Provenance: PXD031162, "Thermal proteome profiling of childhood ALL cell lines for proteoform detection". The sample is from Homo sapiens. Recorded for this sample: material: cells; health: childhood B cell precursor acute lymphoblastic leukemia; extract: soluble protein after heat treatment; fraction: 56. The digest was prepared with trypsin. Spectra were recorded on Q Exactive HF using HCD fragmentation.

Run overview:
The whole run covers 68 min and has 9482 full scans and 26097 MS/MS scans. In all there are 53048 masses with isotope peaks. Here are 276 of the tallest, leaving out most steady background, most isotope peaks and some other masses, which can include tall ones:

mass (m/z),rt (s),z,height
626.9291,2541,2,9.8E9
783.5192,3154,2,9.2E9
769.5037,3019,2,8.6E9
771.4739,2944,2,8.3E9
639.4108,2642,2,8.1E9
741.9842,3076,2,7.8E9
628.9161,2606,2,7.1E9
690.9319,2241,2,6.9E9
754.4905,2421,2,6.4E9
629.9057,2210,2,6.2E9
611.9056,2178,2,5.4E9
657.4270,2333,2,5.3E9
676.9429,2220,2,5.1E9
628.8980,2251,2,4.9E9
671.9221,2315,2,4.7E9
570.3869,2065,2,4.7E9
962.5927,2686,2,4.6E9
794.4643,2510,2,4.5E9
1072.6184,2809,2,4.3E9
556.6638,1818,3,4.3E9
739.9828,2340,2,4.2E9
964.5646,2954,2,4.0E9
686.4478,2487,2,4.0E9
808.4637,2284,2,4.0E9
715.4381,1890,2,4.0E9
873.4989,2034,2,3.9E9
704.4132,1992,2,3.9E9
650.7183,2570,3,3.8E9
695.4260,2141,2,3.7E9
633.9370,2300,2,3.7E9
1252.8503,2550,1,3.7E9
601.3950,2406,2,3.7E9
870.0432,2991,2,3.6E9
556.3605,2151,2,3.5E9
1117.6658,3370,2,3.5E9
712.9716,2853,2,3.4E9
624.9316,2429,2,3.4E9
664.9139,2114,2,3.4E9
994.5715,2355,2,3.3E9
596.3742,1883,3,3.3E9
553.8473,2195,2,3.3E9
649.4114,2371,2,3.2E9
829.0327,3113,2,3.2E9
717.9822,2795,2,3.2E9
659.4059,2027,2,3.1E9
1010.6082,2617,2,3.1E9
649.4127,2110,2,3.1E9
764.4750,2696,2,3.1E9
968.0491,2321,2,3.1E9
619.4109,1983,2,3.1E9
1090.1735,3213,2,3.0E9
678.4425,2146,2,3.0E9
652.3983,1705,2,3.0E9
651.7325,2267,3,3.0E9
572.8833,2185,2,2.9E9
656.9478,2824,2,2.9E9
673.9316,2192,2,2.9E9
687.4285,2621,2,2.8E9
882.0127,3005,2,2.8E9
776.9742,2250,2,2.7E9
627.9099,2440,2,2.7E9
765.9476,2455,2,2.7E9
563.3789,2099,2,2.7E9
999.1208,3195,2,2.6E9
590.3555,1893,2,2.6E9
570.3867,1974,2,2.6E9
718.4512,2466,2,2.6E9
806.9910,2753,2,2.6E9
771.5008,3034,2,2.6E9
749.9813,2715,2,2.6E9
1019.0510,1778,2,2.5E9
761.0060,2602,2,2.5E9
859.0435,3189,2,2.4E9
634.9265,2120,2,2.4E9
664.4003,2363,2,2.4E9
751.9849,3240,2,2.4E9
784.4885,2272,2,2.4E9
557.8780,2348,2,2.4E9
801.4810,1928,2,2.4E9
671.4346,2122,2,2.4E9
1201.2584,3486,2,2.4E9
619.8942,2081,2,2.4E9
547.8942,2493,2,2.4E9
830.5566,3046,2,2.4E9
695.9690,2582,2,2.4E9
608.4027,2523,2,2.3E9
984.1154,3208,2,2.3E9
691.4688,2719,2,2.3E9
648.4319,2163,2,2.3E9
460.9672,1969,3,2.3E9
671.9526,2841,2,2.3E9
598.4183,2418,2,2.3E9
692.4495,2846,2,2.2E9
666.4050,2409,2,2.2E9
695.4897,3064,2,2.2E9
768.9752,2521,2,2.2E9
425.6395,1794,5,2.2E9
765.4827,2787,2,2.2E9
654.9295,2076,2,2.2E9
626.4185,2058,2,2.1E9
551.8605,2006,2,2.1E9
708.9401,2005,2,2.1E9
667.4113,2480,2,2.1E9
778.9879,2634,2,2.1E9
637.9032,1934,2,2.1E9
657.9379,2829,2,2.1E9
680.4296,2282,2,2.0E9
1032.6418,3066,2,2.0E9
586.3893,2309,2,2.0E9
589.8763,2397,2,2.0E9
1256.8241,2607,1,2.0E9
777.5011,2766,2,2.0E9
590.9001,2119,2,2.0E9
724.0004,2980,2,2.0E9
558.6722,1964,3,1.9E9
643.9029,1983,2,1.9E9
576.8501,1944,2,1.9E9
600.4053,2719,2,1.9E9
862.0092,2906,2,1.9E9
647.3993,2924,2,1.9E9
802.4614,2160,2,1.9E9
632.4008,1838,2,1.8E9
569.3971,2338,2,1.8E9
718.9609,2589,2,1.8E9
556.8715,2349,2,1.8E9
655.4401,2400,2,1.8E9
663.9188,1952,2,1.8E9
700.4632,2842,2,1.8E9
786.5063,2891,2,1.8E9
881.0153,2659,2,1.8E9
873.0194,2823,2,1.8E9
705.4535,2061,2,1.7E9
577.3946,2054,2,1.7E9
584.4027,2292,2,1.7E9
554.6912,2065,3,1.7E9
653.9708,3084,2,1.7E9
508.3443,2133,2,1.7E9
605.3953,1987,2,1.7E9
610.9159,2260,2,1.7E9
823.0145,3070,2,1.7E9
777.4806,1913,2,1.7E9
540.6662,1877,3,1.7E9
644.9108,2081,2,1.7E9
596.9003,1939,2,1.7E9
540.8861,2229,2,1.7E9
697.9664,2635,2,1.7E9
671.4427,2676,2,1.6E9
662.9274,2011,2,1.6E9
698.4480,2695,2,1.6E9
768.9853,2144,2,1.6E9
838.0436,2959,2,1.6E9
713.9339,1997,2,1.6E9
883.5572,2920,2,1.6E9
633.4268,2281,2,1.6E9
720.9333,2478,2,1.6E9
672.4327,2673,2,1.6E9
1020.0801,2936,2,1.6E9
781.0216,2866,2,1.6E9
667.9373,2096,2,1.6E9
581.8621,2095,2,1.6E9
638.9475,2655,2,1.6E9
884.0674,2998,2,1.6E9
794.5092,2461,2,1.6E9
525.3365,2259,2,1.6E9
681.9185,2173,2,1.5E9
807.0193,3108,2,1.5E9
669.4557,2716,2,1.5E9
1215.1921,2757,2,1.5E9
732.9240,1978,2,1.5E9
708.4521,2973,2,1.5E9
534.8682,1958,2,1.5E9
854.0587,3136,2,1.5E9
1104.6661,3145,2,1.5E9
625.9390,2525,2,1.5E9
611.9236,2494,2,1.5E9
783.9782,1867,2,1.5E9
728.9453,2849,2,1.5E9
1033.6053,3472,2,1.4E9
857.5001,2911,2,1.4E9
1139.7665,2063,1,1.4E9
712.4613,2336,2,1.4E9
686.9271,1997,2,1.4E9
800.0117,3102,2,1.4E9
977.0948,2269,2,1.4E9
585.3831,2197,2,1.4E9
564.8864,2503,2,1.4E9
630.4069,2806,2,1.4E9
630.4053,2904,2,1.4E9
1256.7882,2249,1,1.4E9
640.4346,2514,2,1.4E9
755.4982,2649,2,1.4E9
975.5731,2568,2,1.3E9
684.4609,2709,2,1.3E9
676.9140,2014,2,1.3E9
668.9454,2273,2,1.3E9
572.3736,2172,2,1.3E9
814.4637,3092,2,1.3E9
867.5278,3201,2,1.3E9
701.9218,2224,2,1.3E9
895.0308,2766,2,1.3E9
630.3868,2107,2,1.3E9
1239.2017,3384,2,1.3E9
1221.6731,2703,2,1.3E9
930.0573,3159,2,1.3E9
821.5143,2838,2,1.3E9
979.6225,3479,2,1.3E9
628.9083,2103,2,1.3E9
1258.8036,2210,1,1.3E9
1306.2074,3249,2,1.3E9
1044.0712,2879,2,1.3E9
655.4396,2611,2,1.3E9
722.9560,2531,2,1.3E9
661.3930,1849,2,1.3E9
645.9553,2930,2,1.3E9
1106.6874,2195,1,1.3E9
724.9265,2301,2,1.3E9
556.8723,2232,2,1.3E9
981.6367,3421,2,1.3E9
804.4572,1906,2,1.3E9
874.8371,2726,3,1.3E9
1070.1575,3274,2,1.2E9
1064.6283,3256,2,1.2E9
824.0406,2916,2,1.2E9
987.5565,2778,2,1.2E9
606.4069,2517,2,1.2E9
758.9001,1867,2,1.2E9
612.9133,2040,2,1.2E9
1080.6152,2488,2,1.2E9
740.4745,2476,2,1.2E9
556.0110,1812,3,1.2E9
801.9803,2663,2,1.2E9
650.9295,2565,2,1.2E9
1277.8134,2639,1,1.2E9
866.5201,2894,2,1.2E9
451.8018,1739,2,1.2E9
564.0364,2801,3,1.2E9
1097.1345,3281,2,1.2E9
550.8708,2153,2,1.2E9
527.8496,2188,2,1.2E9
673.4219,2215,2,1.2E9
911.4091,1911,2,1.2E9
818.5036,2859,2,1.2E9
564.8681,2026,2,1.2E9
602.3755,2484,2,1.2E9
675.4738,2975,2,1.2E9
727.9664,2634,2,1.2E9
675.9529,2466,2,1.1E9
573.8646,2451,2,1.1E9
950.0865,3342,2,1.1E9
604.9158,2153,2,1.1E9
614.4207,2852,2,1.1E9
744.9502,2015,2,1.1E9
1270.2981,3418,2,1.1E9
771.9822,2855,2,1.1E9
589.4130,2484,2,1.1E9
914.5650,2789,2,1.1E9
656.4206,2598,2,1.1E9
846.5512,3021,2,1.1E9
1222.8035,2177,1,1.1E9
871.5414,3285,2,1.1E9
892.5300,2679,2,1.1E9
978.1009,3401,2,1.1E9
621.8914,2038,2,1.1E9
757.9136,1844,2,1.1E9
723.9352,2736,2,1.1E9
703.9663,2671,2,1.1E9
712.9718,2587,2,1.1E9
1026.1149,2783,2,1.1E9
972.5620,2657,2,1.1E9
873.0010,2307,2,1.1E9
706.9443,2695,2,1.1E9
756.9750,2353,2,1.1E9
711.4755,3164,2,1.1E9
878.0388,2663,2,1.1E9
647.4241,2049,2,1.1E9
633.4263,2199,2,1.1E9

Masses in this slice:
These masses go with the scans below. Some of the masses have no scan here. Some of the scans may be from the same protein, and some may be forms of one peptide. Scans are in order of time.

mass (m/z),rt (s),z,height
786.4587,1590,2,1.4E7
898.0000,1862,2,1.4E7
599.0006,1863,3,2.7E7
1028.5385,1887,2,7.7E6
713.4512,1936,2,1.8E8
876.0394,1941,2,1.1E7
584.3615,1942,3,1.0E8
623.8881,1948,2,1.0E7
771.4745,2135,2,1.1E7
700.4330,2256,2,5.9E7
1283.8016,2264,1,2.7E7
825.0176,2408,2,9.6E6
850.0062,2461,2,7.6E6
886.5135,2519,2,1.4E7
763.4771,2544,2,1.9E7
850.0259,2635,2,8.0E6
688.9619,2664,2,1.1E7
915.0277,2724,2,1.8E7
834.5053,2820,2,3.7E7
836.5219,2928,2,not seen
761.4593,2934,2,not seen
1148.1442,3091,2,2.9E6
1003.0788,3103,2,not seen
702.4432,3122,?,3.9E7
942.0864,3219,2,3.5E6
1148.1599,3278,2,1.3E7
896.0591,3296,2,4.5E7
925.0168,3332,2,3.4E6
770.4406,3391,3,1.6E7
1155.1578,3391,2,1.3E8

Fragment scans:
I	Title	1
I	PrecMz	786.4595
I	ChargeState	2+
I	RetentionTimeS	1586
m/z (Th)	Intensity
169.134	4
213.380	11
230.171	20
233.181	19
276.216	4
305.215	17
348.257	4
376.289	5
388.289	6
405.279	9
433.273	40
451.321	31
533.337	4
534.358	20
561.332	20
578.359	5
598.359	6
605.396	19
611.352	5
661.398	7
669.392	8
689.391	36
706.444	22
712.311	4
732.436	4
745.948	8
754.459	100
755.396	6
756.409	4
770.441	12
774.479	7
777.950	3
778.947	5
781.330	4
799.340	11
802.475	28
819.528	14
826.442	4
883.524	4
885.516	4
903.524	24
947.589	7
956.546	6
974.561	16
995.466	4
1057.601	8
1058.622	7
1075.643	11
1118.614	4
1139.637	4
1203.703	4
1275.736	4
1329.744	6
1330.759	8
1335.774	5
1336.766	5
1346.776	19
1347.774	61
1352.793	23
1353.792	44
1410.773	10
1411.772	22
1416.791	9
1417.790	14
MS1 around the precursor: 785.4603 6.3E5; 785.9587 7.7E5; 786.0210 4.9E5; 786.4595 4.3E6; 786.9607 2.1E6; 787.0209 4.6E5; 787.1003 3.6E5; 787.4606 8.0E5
Ion assignments:
451.321,y1
598.359,y2
669.392,y3
770.441,y4
883.524,y5
1139.637,y7
433.273,b1
561.332,b2
689.391,b3
802.475,b4
903.524,b5
974.561,b6
534.358,y2-CH4SO
605.396,y3-CH4SO
706.444,y4-CH4SO
819.528,y5-CH4SO
947.589,y6-CH4SO
1075.643,y7-CH4SO
885.516,b5-H2O
956.546,b6-H2O
1057.601,b7-CH4SO
405.279,a1
533.337,a2
661.398,a3
774.479,a4
754.459,parent-CH4SO++
777.950,parent-NH3++
305.215,whole tag
Proposed sequence: (tmtpro)-QQQLTAM(ox)K(tmtpro) [0.99]
Protein: Myosin-9 (MYH9, P35579) (or a close relative)

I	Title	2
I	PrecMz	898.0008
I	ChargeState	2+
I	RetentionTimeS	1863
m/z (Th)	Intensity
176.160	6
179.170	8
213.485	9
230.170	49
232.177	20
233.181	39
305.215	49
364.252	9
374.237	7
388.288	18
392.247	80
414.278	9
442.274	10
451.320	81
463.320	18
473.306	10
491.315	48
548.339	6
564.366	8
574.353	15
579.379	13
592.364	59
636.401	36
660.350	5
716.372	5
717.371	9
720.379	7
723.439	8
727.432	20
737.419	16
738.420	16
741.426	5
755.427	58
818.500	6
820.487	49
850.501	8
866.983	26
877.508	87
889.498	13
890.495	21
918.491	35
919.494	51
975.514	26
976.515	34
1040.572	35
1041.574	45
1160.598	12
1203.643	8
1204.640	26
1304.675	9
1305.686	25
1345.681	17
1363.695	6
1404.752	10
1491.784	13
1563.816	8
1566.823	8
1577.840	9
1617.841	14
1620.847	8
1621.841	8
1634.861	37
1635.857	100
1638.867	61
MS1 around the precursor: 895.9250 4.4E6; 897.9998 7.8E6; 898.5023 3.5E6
Ion assignments:
451.320,y1
579.379,y2
636.401,y3
723.439,y4
820.487,y5
877.508,y6
1040.572,y7
1203.643,y8
1304.675,y9
392.247,b1
491.315,b2
592.364,b3
755.427,b4
918.491,b5
975.514,b6
473.306,b2-H2O
574.353,b3-H2O
737.419,b4-H2O
364.252,a1
463.320,a2
564.366,a3
727.432,a4
890.495,a5
305.215,whole tag
1041.574,y7 isotope
Proposed sequence: (tmtpro)-SVTYYGPSGQK(tmtpro) [0.99]
Protein: CD166 antigen (ALCAM, Q13740)

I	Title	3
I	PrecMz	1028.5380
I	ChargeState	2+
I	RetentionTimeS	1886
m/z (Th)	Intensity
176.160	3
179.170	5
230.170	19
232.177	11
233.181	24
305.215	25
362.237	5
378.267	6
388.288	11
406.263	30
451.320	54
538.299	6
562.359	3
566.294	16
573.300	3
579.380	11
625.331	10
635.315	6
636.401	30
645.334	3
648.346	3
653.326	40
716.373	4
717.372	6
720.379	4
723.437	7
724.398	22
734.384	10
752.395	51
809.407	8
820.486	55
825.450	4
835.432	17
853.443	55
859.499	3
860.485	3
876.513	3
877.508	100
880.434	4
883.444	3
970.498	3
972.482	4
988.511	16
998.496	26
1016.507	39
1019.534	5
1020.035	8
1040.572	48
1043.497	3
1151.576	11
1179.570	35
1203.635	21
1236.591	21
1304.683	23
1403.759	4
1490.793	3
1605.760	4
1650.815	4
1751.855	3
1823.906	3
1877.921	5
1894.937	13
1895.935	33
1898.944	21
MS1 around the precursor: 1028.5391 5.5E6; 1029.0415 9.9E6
Compared with scan 2, the neutral mass is about 261.07 Da heavier. Shared peaks include that scan's y2, y3, y4, y5, y6, y7, y8 and y9. Moved by the same mass: that scan's b1 to 653.326 (b3 here), b2 to 752.395 (b4 here), b3 to 853.443 (b5 here), b4 to 1016.507 (b6 here), b5 to 1179.570 (b7 here).
Ion assignments:
451.320,y1
579.380,y2
636.401,y3
723.437,y4
820.486,y5
877.508,y6
1040.572,y7
1203.635,y8
1304.683,y9
1403.759,y10
1490.793,y11
1650.815,y12
406.263,b1
566.294,b2
653.326,b3
752.395,b4
853.443,b5
1016.507,b6
1179.570,b7
1236.591,b8
1605.760,b12
562.359,y2-NH3
859.499,y6-H2O
860.485,y6-NH3
635.315,b3-H2O
734.384,b4-H2O
835.432,b5-H2O
998.496,b6-H2O
378.267,a1
538.299,a2
625.331,a3
724.398,a4
825.450,a5
988.511,a6
1151.576,a7
1019.534,parent-H2O++
1020.035,parent-NH3++
305.215,whole tag
Proposed sequence: (tmtpro)-TC(cam)SVTYYGPSGQK(tmtpro) [0.99]
Protein: CD166 antigen (ALCAM, Q13740)

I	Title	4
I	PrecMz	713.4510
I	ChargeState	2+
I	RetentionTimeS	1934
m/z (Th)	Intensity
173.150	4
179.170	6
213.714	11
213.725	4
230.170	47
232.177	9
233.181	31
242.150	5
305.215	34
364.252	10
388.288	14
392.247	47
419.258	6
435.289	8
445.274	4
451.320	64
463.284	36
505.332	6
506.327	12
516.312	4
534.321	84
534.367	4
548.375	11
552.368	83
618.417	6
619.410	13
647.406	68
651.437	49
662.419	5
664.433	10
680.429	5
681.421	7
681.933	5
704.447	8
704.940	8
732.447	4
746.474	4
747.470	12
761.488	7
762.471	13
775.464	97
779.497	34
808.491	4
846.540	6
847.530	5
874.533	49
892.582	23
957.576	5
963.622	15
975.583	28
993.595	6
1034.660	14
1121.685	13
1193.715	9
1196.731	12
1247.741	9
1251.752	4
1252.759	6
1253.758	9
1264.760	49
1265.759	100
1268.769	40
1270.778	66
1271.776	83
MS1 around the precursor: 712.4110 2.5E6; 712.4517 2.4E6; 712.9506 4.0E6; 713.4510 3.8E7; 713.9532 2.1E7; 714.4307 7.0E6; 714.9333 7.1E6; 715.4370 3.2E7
Ion assignments:
451.320,y1
552.368,y2
651.437,y3
779.497,y4
892.582,y5
963.622,y6
1034.660,y7
392.247,b1
463.284,b2
534.321,b3
647.406,b4
775.464,b5
874.533,b6
975.583,b7
761.488,y4-H2O
762.471,y4-NH3
445.274,b2-H2O
516.312,b3-H2O
957.576,b7-H2O
364.252,a1
435.289,a2
506.327,a3
619.410,a4
747.470,a5
846.540,a6
704.447,parent-H2O++
704.940,parent-NH3++
242.150,internal LQ
305.215,whole tag
Proposed sequence: (tmtpro)-SAALQVTK(tmtpro) [0.99]
Protein: Proline-rich protein PRCC (PRCC, Q92733)

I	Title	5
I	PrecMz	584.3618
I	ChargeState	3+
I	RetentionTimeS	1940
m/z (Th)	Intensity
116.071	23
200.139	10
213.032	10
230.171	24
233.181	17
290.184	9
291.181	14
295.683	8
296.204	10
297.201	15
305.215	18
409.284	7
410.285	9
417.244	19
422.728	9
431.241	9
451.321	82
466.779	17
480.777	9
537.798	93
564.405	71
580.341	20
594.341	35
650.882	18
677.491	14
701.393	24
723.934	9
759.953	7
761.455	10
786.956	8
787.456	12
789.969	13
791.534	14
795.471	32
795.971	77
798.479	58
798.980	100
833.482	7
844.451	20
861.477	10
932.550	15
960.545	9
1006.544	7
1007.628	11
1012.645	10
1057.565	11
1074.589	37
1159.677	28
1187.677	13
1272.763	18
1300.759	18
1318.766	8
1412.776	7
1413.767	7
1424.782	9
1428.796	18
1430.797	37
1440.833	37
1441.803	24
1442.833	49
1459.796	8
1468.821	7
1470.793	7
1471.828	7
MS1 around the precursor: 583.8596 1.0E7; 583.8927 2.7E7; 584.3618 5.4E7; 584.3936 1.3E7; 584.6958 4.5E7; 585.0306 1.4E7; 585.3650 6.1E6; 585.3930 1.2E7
Ion assignments:
451.321,y1
564.405,y2
677.491,y3
791.534,y4
295.683,b2++
861.477,b4
431.241,b4++
960.545,b5
480.777,b5++
1074.589,b6
537.798,b6++
1187.677,b7
594.341,b7++
1300.759,b8
650.882,b8++
1272.763,y8-H2O
701.393,b3-NH3
844.451,b4-NH3
422.728,b4-NH3++
1057.565,b6-NH3
833.482,a4
932.550,a5
1159.677,a7
305.215,whole tag
Proposed sequence: (tmtpro)-REQE(me)VNILK(tmtpro) [0.90]
Protein: Myosin-9 (MYH9, P35579)

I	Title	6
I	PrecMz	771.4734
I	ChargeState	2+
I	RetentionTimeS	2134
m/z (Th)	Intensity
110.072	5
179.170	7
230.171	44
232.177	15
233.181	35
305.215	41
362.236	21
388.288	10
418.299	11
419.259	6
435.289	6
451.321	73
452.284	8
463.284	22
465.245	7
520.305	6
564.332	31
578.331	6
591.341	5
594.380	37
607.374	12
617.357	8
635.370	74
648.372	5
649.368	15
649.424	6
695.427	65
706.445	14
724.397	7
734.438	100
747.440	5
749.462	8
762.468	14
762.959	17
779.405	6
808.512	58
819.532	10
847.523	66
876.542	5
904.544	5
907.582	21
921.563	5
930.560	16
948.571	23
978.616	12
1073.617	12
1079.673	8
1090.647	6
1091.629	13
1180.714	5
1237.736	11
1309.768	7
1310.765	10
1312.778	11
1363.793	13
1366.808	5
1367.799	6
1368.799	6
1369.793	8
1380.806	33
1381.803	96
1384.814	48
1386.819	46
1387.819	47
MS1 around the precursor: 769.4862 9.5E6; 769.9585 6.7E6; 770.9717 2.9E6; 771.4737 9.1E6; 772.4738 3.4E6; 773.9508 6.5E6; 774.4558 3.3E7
Ion assignments:
451.321,y1
594.380,y2
695.427,y3
808.512,y4
907.582,y5
978.616,y6
1079.673,y7
1180.714,y8
362.236,b1
463.284,b2
564.332,b3
635.370,b4
734.438,b5
847.523,b6
948.571,b7
1091.629,b8
617.357,b4-H2O
930.560,b7-H2O
1073.617,b8-H2O
435.289,a2
607.374,a4
706.445,a5
819.532,a6
762.468,parent-H2O++
762.959,parent-NH3++
305.215,whole tag
Proposed sequence: (tmtpro)-GTTAVLTE(me)K(tmtpro) [0.90]
Protein: Proteasome subunit beta type-7 (PSMB7, Q99436)

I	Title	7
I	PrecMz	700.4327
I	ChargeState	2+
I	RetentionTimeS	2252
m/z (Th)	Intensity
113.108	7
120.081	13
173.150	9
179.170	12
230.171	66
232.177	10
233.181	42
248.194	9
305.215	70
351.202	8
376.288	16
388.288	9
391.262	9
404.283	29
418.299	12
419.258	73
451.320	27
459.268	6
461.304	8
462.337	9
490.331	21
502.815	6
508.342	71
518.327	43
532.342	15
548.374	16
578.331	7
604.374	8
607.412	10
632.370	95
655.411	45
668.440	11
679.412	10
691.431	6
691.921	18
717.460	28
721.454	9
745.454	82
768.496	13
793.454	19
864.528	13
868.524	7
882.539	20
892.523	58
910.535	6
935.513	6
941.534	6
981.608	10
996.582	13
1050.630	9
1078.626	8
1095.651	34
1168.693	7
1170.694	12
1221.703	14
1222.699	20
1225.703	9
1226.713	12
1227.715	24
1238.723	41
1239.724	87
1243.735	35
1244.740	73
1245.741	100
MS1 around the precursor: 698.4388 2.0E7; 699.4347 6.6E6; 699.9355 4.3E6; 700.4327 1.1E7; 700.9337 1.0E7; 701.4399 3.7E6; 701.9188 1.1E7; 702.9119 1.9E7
Ion assignments:
451.320,y1
508.342,y2
607.412,y3
721.454,y4
868.524,y5
996.582,y7
404.283,b1
461.304,b2
532.342,b3
679.412,b4
793.454,b5
892.523,b6
490.331,y2-H2O
376.288,a1
864.528,a6
691.431,parent-H2O++
691.921,parent-NH3++
120.081,immonium F
305.215,whole tag
Proposed sequence: (tmtpro)-VGAFNVGK(tmtpro) [0.99]
Protein: Rab3 GTPase-activating protein non-catalytic subunit (RAB3GAP2, Q9H2M9)

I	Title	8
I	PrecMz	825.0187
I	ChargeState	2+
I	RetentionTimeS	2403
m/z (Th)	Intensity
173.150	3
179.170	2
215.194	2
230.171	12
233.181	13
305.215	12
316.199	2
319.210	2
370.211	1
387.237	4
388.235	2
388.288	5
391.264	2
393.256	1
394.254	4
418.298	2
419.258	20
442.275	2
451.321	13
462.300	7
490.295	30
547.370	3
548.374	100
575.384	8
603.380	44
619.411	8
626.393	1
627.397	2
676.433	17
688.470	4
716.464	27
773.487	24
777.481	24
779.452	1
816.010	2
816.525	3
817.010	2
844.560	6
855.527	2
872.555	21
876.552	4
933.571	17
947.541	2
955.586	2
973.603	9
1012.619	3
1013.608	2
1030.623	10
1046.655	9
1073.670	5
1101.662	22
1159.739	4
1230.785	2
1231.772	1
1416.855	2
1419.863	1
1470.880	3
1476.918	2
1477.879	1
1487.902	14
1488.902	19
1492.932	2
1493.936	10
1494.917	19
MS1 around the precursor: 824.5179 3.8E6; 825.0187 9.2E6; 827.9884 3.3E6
Ion assignments:
451.321,y1
548.374,y2
619.411,y3
676.433,y4
777.481,y5
876.552,y6
933.571,y7
1046.655,y8
1159.739,y9
1230.785,y10
419.258,b1
490.295,b2
603.380,b3
716.464,b4
773.487,b5
872.555,b6
973.603,b7
1030.623,b8
1101.662,b9
855.527,b6-NH3
955.586,b7-H2O
1012.619,b8-H2O
391.264,a1
462.300,a2
575.384,a3
688.470,a4
844.560,a6
1073.670,a9
816.010,parent-H2O++
305.215,whole tag
Proposed sequence: (tmtpro)-NALLGVTGAPK(tmtpro) [0.99]
Protein: Deubiquitinating protein VCPIP1 (VCPIP1, Q96JH7)

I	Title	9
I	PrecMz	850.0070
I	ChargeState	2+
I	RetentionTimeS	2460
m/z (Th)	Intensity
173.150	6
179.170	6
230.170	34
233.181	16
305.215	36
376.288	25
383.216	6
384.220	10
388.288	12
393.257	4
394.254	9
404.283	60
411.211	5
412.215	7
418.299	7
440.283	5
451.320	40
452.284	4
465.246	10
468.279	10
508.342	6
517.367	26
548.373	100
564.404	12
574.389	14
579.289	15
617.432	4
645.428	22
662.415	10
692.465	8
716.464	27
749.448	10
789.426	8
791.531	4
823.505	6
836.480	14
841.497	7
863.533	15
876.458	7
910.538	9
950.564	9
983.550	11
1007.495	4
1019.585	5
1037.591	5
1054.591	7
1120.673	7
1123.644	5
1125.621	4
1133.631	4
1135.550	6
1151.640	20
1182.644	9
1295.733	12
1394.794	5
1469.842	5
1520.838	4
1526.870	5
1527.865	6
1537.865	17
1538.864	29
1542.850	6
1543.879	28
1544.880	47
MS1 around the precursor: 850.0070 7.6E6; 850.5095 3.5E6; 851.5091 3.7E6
Ion assignments: nothing assigned
Proposed sequence: unassigned

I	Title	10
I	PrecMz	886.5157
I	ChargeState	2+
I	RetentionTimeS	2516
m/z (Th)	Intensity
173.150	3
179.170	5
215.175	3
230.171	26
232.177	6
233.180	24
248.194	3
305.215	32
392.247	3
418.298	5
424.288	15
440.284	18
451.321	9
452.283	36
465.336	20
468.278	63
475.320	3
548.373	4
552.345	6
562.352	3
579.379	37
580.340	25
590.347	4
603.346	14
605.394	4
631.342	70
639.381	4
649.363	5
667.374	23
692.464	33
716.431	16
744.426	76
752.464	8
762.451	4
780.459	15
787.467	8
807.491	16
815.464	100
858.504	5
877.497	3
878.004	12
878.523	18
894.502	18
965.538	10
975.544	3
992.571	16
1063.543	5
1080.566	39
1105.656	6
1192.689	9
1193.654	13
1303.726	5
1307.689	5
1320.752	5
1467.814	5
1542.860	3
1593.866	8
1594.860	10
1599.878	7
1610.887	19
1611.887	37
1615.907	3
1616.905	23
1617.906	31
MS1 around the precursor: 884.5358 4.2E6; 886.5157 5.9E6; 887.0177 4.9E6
Ion assignments: nothing assigned
Proposed sequence: no reliable match

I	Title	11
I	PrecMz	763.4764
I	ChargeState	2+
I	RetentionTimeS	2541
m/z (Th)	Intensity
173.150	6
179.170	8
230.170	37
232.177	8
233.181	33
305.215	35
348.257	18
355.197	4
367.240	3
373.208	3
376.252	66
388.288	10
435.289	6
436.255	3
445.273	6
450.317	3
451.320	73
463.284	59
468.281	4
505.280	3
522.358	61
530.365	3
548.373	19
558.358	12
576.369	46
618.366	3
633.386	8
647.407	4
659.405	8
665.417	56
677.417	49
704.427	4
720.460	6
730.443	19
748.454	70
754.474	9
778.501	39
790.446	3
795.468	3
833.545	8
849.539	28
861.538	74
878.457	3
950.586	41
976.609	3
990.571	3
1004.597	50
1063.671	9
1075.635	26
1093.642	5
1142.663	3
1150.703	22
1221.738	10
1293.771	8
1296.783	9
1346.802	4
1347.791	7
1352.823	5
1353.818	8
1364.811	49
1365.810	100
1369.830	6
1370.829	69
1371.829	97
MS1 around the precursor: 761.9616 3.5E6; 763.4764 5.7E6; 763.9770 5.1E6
Ion assignments:
451.320,y1
522.358,y2
665.417,y3
778.501,y4
849.539,y5
950.586,y6
1063.671,y7
1150.703,y8
376.252,b1
463.284,b2
576.369,b3
677.417,b4
748.454,b5
861.538,b6
1004.597,b7
1075.635,b8
647.407,y3-H2O
445.273,b2-H2O
558.358,b3-H2O
659.405,b4-H2O
730.443,b5-H2O
348.257,a1
435.289,a2
548.373,a3
720.460,a5
833.545,a6
754.474,parent-H2O++
373.208,internal SITA
305.215,whole tag
Proposed sequence: (tmtpro)-ASITALE(me)AK(tmtpro) [0.90]
Protein: Myosin-9 (MYH9, P35579)

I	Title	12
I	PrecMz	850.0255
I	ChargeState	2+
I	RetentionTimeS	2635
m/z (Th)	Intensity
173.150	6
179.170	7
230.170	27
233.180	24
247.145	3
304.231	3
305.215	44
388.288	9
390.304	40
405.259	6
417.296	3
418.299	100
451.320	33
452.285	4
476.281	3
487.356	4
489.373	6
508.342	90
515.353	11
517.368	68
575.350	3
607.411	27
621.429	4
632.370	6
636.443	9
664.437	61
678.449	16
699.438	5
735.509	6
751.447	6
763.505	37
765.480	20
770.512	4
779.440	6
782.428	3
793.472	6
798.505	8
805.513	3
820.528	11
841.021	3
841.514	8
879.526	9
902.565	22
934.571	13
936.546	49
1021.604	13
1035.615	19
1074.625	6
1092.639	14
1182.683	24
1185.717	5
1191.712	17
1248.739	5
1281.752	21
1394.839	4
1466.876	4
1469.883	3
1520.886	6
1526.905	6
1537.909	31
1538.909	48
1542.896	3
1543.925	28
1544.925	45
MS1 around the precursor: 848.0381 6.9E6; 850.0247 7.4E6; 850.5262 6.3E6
Ion assignments:
451.320,y1
508.342,y2
607.411,y3
678.449,y4
765.480,y5
879.526,y6
936.546,y7
1035.615,y8
1182.683,y9
1281.752,y10
418.299,b1
517.368,b2
664.437,b3
763.505,b4
820.528,b5
934.571,b6
1021.604,b7
1092.639,b8
1191.712,b9
1248.739,b10
632.370,y10-H2O++
1074.625,b8-H2O
390.304,a1
489.373,a2
636.443,a3
735.509,a4
841.021,parent-H2O++
841.514,parent-NH3++
247.145,internal VF
305.215,whole tag
Proposed sequence: (tmtpro)-IVFVGNSAVGK(tmtpro) [0.99]
Protein: EF-hand calcium-binding domain-containing protein 4B (CRACR2A, Q9BSW2)

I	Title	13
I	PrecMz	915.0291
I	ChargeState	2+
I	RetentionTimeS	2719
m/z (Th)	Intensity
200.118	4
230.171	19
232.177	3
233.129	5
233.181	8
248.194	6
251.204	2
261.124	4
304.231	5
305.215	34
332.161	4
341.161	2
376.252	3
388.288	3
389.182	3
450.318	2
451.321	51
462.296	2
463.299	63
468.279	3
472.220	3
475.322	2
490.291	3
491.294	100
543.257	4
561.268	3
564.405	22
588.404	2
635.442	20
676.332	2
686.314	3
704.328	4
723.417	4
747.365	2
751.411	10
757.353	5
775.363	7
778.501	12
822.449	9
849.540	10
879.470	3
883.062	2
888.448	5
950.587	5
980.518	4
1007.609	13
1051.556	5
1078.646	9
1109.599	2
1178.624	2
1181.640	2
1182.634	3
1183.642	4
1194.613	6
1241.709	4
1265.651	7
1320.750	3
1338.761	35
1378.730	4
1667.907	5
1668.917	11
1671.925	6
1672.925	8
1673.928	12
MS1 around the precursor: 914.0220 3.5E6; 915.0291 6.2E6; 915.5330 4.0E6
Ion assignments:
451.321,y1
564.405,y2
635.442,y3
778.501,y4
849.540,y5
950.587,y6
1007.609,y7
1078.646,y8
1241.709,y9
1338.761,y10
491.294,b1
751.411,b3
822.449,b4
879.470,b5
980.518,b6
1051.556,b7
1194.613,b8
1265.651,b9
1378.730,b10
1320.750,y10-H2O
463.299,a1
723.417,a3
233.129,internal PY-CO
261.124,internal PY
332.161,internal PYA
389.182,internal PYAG
561.268,internal PYAGTA
305.215,whole tag
Proposed sequence: (tmtpro)-WPYAGTAE(me)AIK(tmtpro) [0.90]
Protein: Glutamine amidotransferase-like class 1 domain-containing protein 3, mitochondrial (GATD3, P0DPI2)

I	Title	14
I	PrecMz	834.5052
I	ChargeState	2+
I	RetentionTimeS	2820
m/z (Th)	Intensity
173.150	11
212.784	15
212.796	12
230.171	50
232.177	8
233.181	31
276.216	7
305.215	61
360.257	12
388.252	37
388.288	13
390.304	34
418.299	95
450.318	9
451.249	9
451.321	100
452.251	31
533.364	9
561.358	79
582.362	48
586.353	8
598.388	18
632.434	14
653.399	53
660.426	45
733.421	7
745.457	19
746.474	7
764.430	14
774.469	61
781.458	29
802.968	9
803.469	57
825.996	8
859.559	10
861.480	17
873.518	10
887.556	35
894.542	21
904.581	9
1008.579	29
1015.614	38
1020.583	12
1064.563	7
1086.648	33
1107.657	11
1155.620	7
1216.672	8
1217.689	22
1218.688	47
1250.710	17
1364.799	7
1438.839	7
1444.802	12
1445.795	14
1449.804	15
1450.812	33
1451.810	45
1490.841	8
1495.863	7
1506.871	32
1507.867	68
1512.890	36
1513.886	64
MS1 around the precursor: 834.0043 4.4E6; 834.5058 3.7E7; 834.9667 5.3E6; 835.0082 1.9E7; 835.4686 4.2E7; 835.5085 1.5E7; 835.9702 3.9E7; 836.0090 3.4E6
Ion assignments:
451.321,y1
582.362,y2
653.399,y3
781.458,y4
894.542,y5
1008.579,y6
1107.657,y7
1250.710,y8
418.299,b1
561.358,b2
660.426,b3
774.469,b4
887.556,b5
1015.614,b6
1086.648,b7
1217.689,b8
764.430,y4-NH3
390.304,a1
533.364,a2
632.434,a3
746.474,a4
859.559,a5
825.996,parent-NH3++
305.215,whole tag
Proposed sequence: (tmtpro)-LE(me)VNLQAMK(tmtpro) [0.90]
Protein: Myosin-9 (MYH9, P35579)

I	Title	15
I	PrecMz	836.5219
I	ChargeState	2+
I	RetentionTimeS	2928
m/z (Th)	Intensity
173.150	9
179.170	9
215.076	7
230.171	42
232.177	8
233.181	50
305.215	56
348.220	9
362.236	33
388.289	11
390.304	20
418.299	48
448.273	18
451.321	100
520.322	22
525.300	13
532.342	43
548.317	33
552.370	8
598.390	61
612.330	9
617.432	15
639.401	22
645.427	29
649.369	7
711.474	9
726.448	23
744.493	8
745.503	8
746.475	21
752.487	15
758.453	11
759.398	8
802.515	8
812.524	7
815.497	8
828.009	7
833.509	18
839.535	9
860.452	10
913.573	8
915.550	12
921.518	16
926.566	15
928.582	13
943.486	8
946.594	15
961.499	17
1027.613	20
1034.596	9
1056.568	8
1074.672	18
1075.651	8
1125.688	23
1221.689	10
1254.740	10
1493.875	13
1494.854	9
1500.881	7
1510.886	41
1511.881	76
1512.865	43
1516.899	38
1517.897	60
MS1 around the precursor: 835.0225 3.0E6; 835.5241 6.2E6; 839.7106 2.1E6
Ion assignments:
451.321,y1
598.390,y2
726.448,y3
839.535,y4
926.566,y5
1027.613,y6
1254.740,y8
418.299,b1
532.342,b2
645.427,b3
746.475,b4
833.509,b5
946.594,b6
815.497,b5-H2O
928.582,b6-H2O
390.304,a1
617.432,a3
828.009,parent-NH3++
305.215,whole tag
Proposed sequence: (tmtpro)-LNITSLQFK(tmtpro) [0.99]
Protein: DNA-directed RNA polymerase I subunit RPA43 (POLR1F, Q3B726)

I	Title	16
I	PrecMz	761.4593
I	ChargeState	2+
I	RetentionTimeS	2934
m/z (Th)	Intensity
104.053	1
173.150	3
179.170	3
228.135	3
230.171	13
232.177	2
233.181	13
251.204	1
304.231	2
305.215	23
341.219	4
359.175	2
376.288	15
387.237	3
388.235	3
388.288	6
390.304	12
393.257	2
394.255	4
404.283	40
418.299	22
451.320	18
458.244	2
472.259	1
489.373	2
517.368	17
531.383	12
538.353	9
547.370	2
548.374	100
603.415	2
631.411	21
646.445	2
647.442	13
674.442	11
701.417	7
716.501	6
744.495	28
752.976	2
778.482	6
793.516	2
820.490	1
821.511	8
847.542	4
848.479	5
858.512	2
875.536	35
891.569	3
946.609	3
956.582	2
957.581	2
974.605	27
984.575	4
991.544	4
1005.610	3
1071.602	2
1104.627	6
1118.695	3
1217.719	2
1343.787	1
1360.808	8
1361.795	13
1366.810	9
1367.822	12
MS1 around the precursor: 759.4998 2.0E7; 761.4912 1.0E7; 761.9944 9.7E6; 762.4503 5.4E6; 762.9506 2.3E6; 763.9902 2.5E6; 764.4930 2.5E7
Ion assignments:
451.320,y1
538.353,y2
701.417,y3
848.479,y4
991.544,y5
1104.627,y6
418.299,b1
531.383,b2
674.442,b3
821.511,b4
984.575,b5
1071.602,b6
390.304,a1
646.445,a3
793.516,a4
956.582,a5
305.215,whole tag
957.581,a5 isotope
Proposed sequence: (tmtpro)-ILE(me)FYSK(tmtpro) [0.90]
Protein: Protein O-GlcNAcase (OGA, O60502)

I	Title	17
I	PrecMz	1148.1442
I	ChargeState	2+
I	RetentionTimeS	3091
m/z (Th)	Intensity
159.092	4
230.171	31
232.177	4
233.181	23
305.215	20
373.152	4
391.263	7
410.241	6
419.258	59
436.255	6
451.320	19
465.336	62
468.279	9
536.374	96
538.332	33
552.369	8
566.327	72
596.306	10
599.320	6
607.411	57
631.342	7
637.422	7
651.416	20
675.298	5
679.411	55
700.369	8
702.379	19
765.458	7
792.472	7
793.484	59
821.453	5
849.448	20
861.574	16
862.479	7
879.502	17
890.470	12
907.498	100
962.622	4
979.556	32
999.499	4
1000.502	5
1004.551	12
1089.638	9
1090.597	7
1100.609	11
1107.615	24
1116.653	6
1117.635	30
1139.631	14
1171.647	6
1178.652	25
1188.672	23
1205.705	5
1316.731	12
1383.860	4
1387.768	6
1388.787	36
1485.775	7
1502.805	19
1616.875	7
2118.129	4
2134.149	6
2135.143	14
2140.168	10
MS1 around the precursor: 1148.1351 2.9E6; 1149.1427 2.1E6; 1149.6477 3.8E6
Ion assignments: nothing assigned
Proposed sequence: unidentified

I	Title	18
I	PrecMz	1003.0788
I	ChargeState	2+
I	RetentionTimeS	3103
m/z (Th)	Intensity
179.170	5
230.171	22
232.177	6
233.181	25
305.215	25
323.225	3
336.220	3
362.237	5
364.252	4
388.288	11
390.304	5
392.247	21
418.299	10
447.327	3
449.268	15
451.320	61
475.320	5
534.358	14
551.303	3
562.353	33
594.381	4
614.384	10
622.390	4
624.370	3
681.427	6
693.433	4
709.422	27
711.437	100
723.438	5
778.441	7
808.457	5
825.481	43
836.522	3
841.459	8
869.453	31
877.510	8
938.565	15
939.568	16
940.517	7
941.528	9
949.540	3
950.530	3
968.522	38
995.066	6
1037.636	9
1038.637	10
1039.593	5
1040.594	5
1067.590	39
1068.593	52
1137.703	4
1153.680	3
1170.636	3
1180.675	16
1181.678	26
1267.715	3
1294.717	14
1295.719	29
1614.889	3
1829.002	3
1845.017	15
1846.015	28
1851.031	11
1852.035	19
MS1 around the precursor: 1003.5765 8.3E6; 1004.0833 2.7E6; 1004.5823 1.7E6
Ion assignments:
451.320,y1
614.384,y2
711.437,y3
825.481,y4
938.565,y5
1037.636,y6
392.247,b1
449.268,b2
562.353,b3
709.422,b4
869.453,b5
968.522,b6
1067.590,b7
1180.675,b8
1294.717,b9
808.457,y4-NH3
364.252,a1
534.358,a3
681.427,a4
841.459,a5
1039.593,a7
305.215,whole tag
939.568,y5 isotope
1038.637,y6 isotope
1040.594,a7 isotope
1068.593,b7 isotope
Proposed sequence: (tmtpro)-SGLFC(cam)VVINPYK(tmtpro) [0.99]
Protein: Myosin-9 (MYH9, P35579) (or a close relative)

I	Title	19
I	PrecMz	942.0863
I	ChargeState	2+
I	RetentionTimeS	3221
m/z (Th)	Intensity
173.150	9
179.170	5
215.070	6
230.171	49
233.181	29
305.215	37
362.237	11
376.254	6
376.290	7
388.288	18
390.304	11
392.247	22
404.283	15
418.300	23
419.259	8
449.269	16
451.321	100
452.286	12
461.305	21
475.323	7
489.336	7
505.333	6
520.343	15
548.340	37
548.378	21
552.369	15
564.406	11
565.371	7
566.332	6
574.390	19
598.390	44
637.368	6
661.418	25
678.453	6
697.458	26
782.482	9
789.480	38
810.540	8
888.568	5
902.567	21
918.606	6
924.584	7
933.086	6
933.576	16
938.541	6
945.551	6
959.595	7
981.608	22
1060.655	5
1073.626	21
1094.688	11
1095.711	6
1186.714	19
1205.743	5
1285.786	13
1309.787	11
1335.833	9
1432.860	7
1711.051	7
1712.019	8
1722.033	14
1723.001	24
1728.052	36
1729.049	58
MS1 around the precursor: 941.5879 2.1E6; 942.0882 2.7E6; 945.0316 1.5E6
Ion assignments:
451.321,y1
598.390,y2
697.458,y3
810.540,y4
924.584,y5
981.608,y6
1094.688,y7
1335.833,y9
392.247,b1
449.269,b2
548.340,b3
661.418,b4
789.480,b5
902.567,b6
959.595,b7
1073.626,b8
1186.714,b9
1285.786,b10
1432.860,b11
520.343,a3
933.086,parent-H2O++
933.576,parent-NH3++
305.215,whole tag
Proposed sequence: (tmtpro)-SGVLQLGNIVFK(tmtpro) [0.99]
Protein: Myosin-9 (MYH9, P35579)

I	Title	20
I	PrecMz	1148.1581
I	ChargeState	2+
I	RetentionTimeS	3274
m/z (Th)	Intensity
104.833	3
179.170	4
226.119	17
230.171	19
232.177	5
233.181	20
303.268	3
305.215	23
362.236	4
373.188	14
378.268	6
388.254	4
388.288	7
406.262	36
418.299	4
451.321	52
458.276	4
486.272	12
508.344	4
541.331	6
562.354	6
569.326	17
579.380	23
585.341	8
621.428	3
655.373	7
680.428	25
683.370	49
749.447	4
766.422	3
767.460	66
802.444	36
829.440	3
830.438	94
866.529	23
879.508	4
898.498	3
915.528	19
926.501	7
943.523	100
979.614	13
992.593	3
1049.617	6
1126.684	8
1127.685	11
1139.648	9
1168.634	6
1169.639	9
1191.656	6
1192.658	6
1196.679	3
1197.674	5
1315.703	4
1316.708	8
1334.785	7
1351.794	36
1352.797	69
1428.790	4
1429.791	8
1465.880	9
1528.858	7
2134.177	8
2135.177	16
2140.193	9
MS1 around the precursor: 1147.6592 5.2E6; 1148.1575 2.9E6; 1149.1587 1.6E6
Ion assignments:
451.321,y1
579.380,y2
680.428,y3
767.460,y4
866.529,y5
979.614,y6
1126.684,y7
406.262,b1
569.326,b2
683.370,b3
830.438,b4
943.523,b5
562.354,y2-NH3
749.447,y4-H2O
926.501,b5-NH3
378.268,a1
541.331,a2
655.373,a3
802.444,a4
915.528,a5
1139.648,parent-NH3++
305.215,whole tag
1127.685,y7 isotope
Proposed sequence: (tmtpro)-TYNFLPEFLVSTQK(tmtpro) [0.90]
Protein: Leukocyte elastase inhibitor (SERPINB1, P30740)

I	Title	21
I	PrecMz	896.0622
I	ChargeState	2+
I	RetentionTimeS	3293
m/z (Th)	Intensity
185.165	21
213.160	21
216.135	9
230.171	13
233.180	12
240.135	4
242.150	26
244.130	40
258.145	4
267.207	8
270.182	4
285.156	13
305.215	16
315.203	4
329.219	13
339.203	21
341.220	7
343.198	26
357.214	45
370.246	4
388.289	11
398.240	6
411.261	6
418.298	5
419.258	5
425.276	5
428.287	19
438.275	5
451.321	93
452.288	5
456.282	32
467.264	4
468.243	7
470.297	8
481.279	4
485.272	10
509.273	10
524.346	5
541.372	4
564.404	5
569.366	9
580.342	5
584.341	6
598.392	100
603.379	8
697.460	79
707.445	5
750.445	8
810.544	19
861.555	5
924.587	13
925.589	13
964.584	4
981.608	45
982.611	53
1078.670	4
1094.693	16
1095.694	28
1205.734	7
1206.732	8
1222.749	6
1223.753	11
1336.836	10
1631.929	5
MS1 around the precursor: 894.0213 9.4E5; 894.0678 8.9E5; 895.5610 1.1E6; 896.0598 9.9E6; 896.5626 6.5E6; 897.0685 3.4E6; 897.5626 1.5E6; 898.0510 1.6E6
Compared with scan 19, this peptide measures about 92.05 Da lighter. The peaks in common include scan 19's y1, y2, y3, y4, y5, y6 and y7. Shifted by that mass: that scan's b2 to 357.214 (b4 here), b3 to 456.282 (b5 here), b4 to 569.366 (b6 here).
Ion assignments:
451.321,y1
598.392,y2
697.460,y3
810.544,y4
924.587,y5
981.608,y6
1094.693,y7
1222.749,y8
213.160,b2
357.214,b4
456.282,b5
569.366,b6
964.584,y6-NH3
1205.734,y8-NH3
339.203,b4-H2O
438.275,b5-H2O
185.165,a2
329.219,a4
428.287,a5
541.372,a6
240.135,internal ISG-H2O
242.150,internal LQ
244.130,internal SGV
258.145,internal ISG
270.182,internal GVL
285.156,internal LGN
341.220,internal VLQ
398.240,internal GVLQ
305.215,whole tag
925.589,y5 isotope
982.611,y6 isotope
1206.732,y8-NH3 isotope
Proposed sequence: VISGVLQLGNIVFK(tmtpro) [0.98]
Protein: Myosin-9 (MYH9, P35579)

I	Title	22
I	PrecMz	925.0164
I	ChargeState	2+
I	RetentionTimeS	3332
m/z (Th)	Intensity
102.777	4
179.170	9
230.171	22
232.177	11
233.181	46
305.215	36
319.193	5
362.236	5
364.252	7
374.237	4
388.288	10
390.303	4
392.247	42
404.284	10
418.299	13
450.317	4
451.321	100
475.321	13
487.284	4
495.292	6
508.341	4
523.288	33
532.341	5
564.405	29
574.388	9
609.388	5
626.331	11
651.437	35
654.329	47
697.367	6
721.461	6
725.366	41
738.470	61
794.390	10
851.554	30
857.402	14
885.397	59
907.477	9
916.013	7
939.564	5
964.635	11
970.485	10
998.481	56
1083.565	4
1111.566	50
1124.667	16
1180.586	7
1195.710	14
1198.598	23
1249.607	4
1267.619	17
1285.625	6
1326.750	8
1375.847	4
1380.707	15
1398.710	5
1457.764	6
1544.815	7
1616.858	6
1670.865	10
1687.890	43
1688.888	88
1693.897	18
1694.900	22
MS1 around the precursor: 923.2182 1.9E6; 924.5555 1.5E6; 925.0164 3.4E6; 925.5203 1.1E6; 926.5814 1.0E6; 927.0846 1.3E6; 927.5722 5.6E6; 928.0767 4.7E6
Ion assignments:
451.321,y1
564.405,y2
651.437,y3
738.470,y4
851.554,y5
964.635,y6
1124.667,y7
1195.710,y8
1326.750,y9
392.247,b1
523.288,b2
654.329,b3
725.366,b4
885.397,b5
998.481,b6
1111.566,b7
1198.598,b8
1285.625,b9
1398.710,b10
1180.586,b8-H2O
1267.619,b9-H2O
1380.707,b10-H2O
364.252,a1
495.292,a2
626.331,a3
697.367,a4
857.402,a5
970.485,a6
1083.565,a7
916.013,parent-H2O++
305.215,whole tag
Proposed sequence: (tmtpro)-SMMAC(cam)LLSSLK(tmtpro) [0.99]
Protein: Protein O-GlcNAcase (OGA, O60502)

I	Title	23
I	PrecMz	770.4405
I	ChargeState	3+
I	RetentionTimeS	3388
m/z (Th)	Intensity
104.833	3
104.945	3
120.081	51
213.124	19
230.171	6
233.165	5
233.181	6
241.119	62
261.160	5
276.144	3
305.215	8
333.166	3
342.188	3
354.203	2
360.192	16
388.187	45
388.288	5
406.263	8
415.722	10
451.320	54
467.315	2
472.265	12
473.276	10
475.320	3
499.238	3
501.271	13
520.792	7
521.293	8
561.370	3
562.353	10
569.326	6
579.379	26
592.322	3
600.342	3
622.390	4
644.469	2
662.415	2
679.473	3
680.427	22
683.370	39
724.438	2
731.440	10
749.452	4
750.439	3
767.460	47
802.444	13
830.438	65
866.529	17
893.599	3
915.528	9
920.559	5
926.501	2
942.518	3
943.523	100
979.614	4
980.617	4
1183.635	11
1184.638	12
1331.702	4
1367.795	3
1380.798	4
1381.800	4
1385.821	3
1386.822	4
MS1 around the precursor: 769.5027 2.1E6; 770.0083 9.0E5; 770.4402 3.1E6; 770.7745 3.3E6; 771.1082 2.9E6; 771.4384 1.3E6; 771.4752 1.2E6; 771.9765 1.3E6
Relative to scan 20, the neutral mass is about 14.00 Da heavier. The peaks in common include scan 20's b4, b5, y1, y2, y3, y4, y5 and y6.
Ion assignments:
451.320,y1
579.379,y2
680.427,y3
767.460,y4
866.529,y5
979.614,y6
406.263,b1
569.326,b2
683.370,b3
830.438,b4
943.523,b5
1183.635,b7
561.370,y2-H2O
562.353,y2-NH3
662.415,y3-H2O
749.452,y4-H2O
750.439,y4-NH3
731.440,y10-H2O++
926.501,b5-NH3
802.444,a4
915.528,a5
213.124,internal PE(me)-CO
233.165,internal FL-CO
241.119,internal PE(me)
261.160,internal FL
354.203,internal LPE(me)
388.187,internal PE(me)F
501.271,internal FLPE(me)
600.342,internal PE(me)FLV
120.081,immonium F
305.215,whole tag
980.617,y6 isotope
1184.638,b7 isotope
Proposed sequence: (tmtpro)-TYNFLPE(me)FLVSTQK(tmtpro) [0.90]
Protein: Leukocyte elastase inhibitor (SERPINB1, P30740)

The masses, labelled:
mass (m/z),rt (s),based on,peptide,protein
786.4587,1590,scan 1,(tmtpro)-QQQLTAM(ox)K(tmtpro),MYH9 (or a close relative)
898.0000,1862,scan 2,(tmtpro)-SVTYYGPSGQK(tmtpro),ALCAM
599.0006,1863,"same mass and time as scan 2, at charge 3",(tmtpro)-SVTYYGPSGQK(tmtpro),ALCAM
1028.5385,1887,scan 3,(tmtpro)-TC(cam)SVTYYGPSGQK(tmtpro),ALCAM
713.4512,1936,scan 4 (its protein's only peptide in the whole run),(tmtpro)-SAALQVTK(tmtpro),PRCC (rests on one peptide)
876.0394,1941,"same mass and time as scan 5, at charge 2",(tmtpro)-REQE(me)VNILK(tmtpro),MYH9
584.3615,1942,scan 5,(tmtpro)-REQE(me)VNILK(tmtpro),MYH9
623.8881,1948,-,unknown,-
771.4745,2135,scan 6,(tmtpro)-GTTAVLTE(me)K(tmtpro),PSMB7
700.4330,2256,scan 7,(tmtpro)-VGAFNVGK(tmtpro),RAB3GAP2
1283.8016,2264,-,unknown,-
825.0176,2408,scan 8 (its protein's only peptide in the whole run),(tmtpro)-NALLGVTGAPK(tmtpro),VCPIP1 (rests on one peptide)
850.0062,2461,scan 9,unknown,-
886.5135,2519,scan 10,unknown,-
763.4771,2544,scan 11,(tmtpro)-ASITALE(me)AK(tmtpro),MYH9
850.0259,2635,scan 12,(tmtpro)-IVFVGNSAVGK(tmtpro),CRACR2A
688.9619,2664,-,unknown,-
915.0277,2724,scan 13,(tmtpro)-WPYAGTAE(me)AIK(tmtpro),GATD3
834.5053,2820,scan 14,(tmtpro)-LE(me)VNLQAMK(tmtpro),MYH9
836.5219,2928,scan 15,(tmtpro)-LNITSLQFK(tmtpro),POLR1F
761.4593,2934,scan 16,(tmtpro)-ILE(me)FYSK(tmtpro),OGA
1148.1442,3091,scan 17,unknown,-
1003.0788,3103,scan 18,(tmtpro)-SGLFC(cam)VVINPYK(tmtpro),MYH9 (or a close relative)
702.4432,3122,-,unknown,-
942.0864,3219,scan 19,(tmtpro)-SGVLQLGNIVFK(tmtpro),MYH9
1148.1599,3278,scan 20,(tmtpro)-TYNFLPEFLVSTQK(tmtpro),SERPINB1
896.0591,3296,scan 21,VISGVLQLGNIVFK(tmtpro),MYH9
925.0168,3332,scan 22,(tmtpro)-SMMAC(cam)LLSSLK(tmtpro),OGA
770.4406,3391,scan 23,(tmtpro)-TYNFLPE(me)FLVSTQK(tmtpro),SERPINB1
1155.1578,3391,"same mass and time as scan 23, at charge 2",(tmtpro)-TYNFLPE(me)FLVSTQK(tmtpro),SERPINB1

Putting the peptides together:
- Scans 1, 5, 11, 14, 18, 19 and 21: 7 peptides of Myosin-9 (MYH9, P35579). These scans cover residues 114-125, 342-355, 803-810, 1165-1173, 1558-1566 and 1807-1815 of its 1960 residues. 2 of the peptides could also come from a close relative.
- Scans 2 and 3: 2 peptides of CD166 antigen (ALCAM, Q13740). These scans cover residues 219-231 of its 583 residues.
- Scans 16 and 22: 2 peptides of Protein O-GlcNAcase (OGA, O60502). These scans cover residues 859-869 and 887-893 of its 916 residues.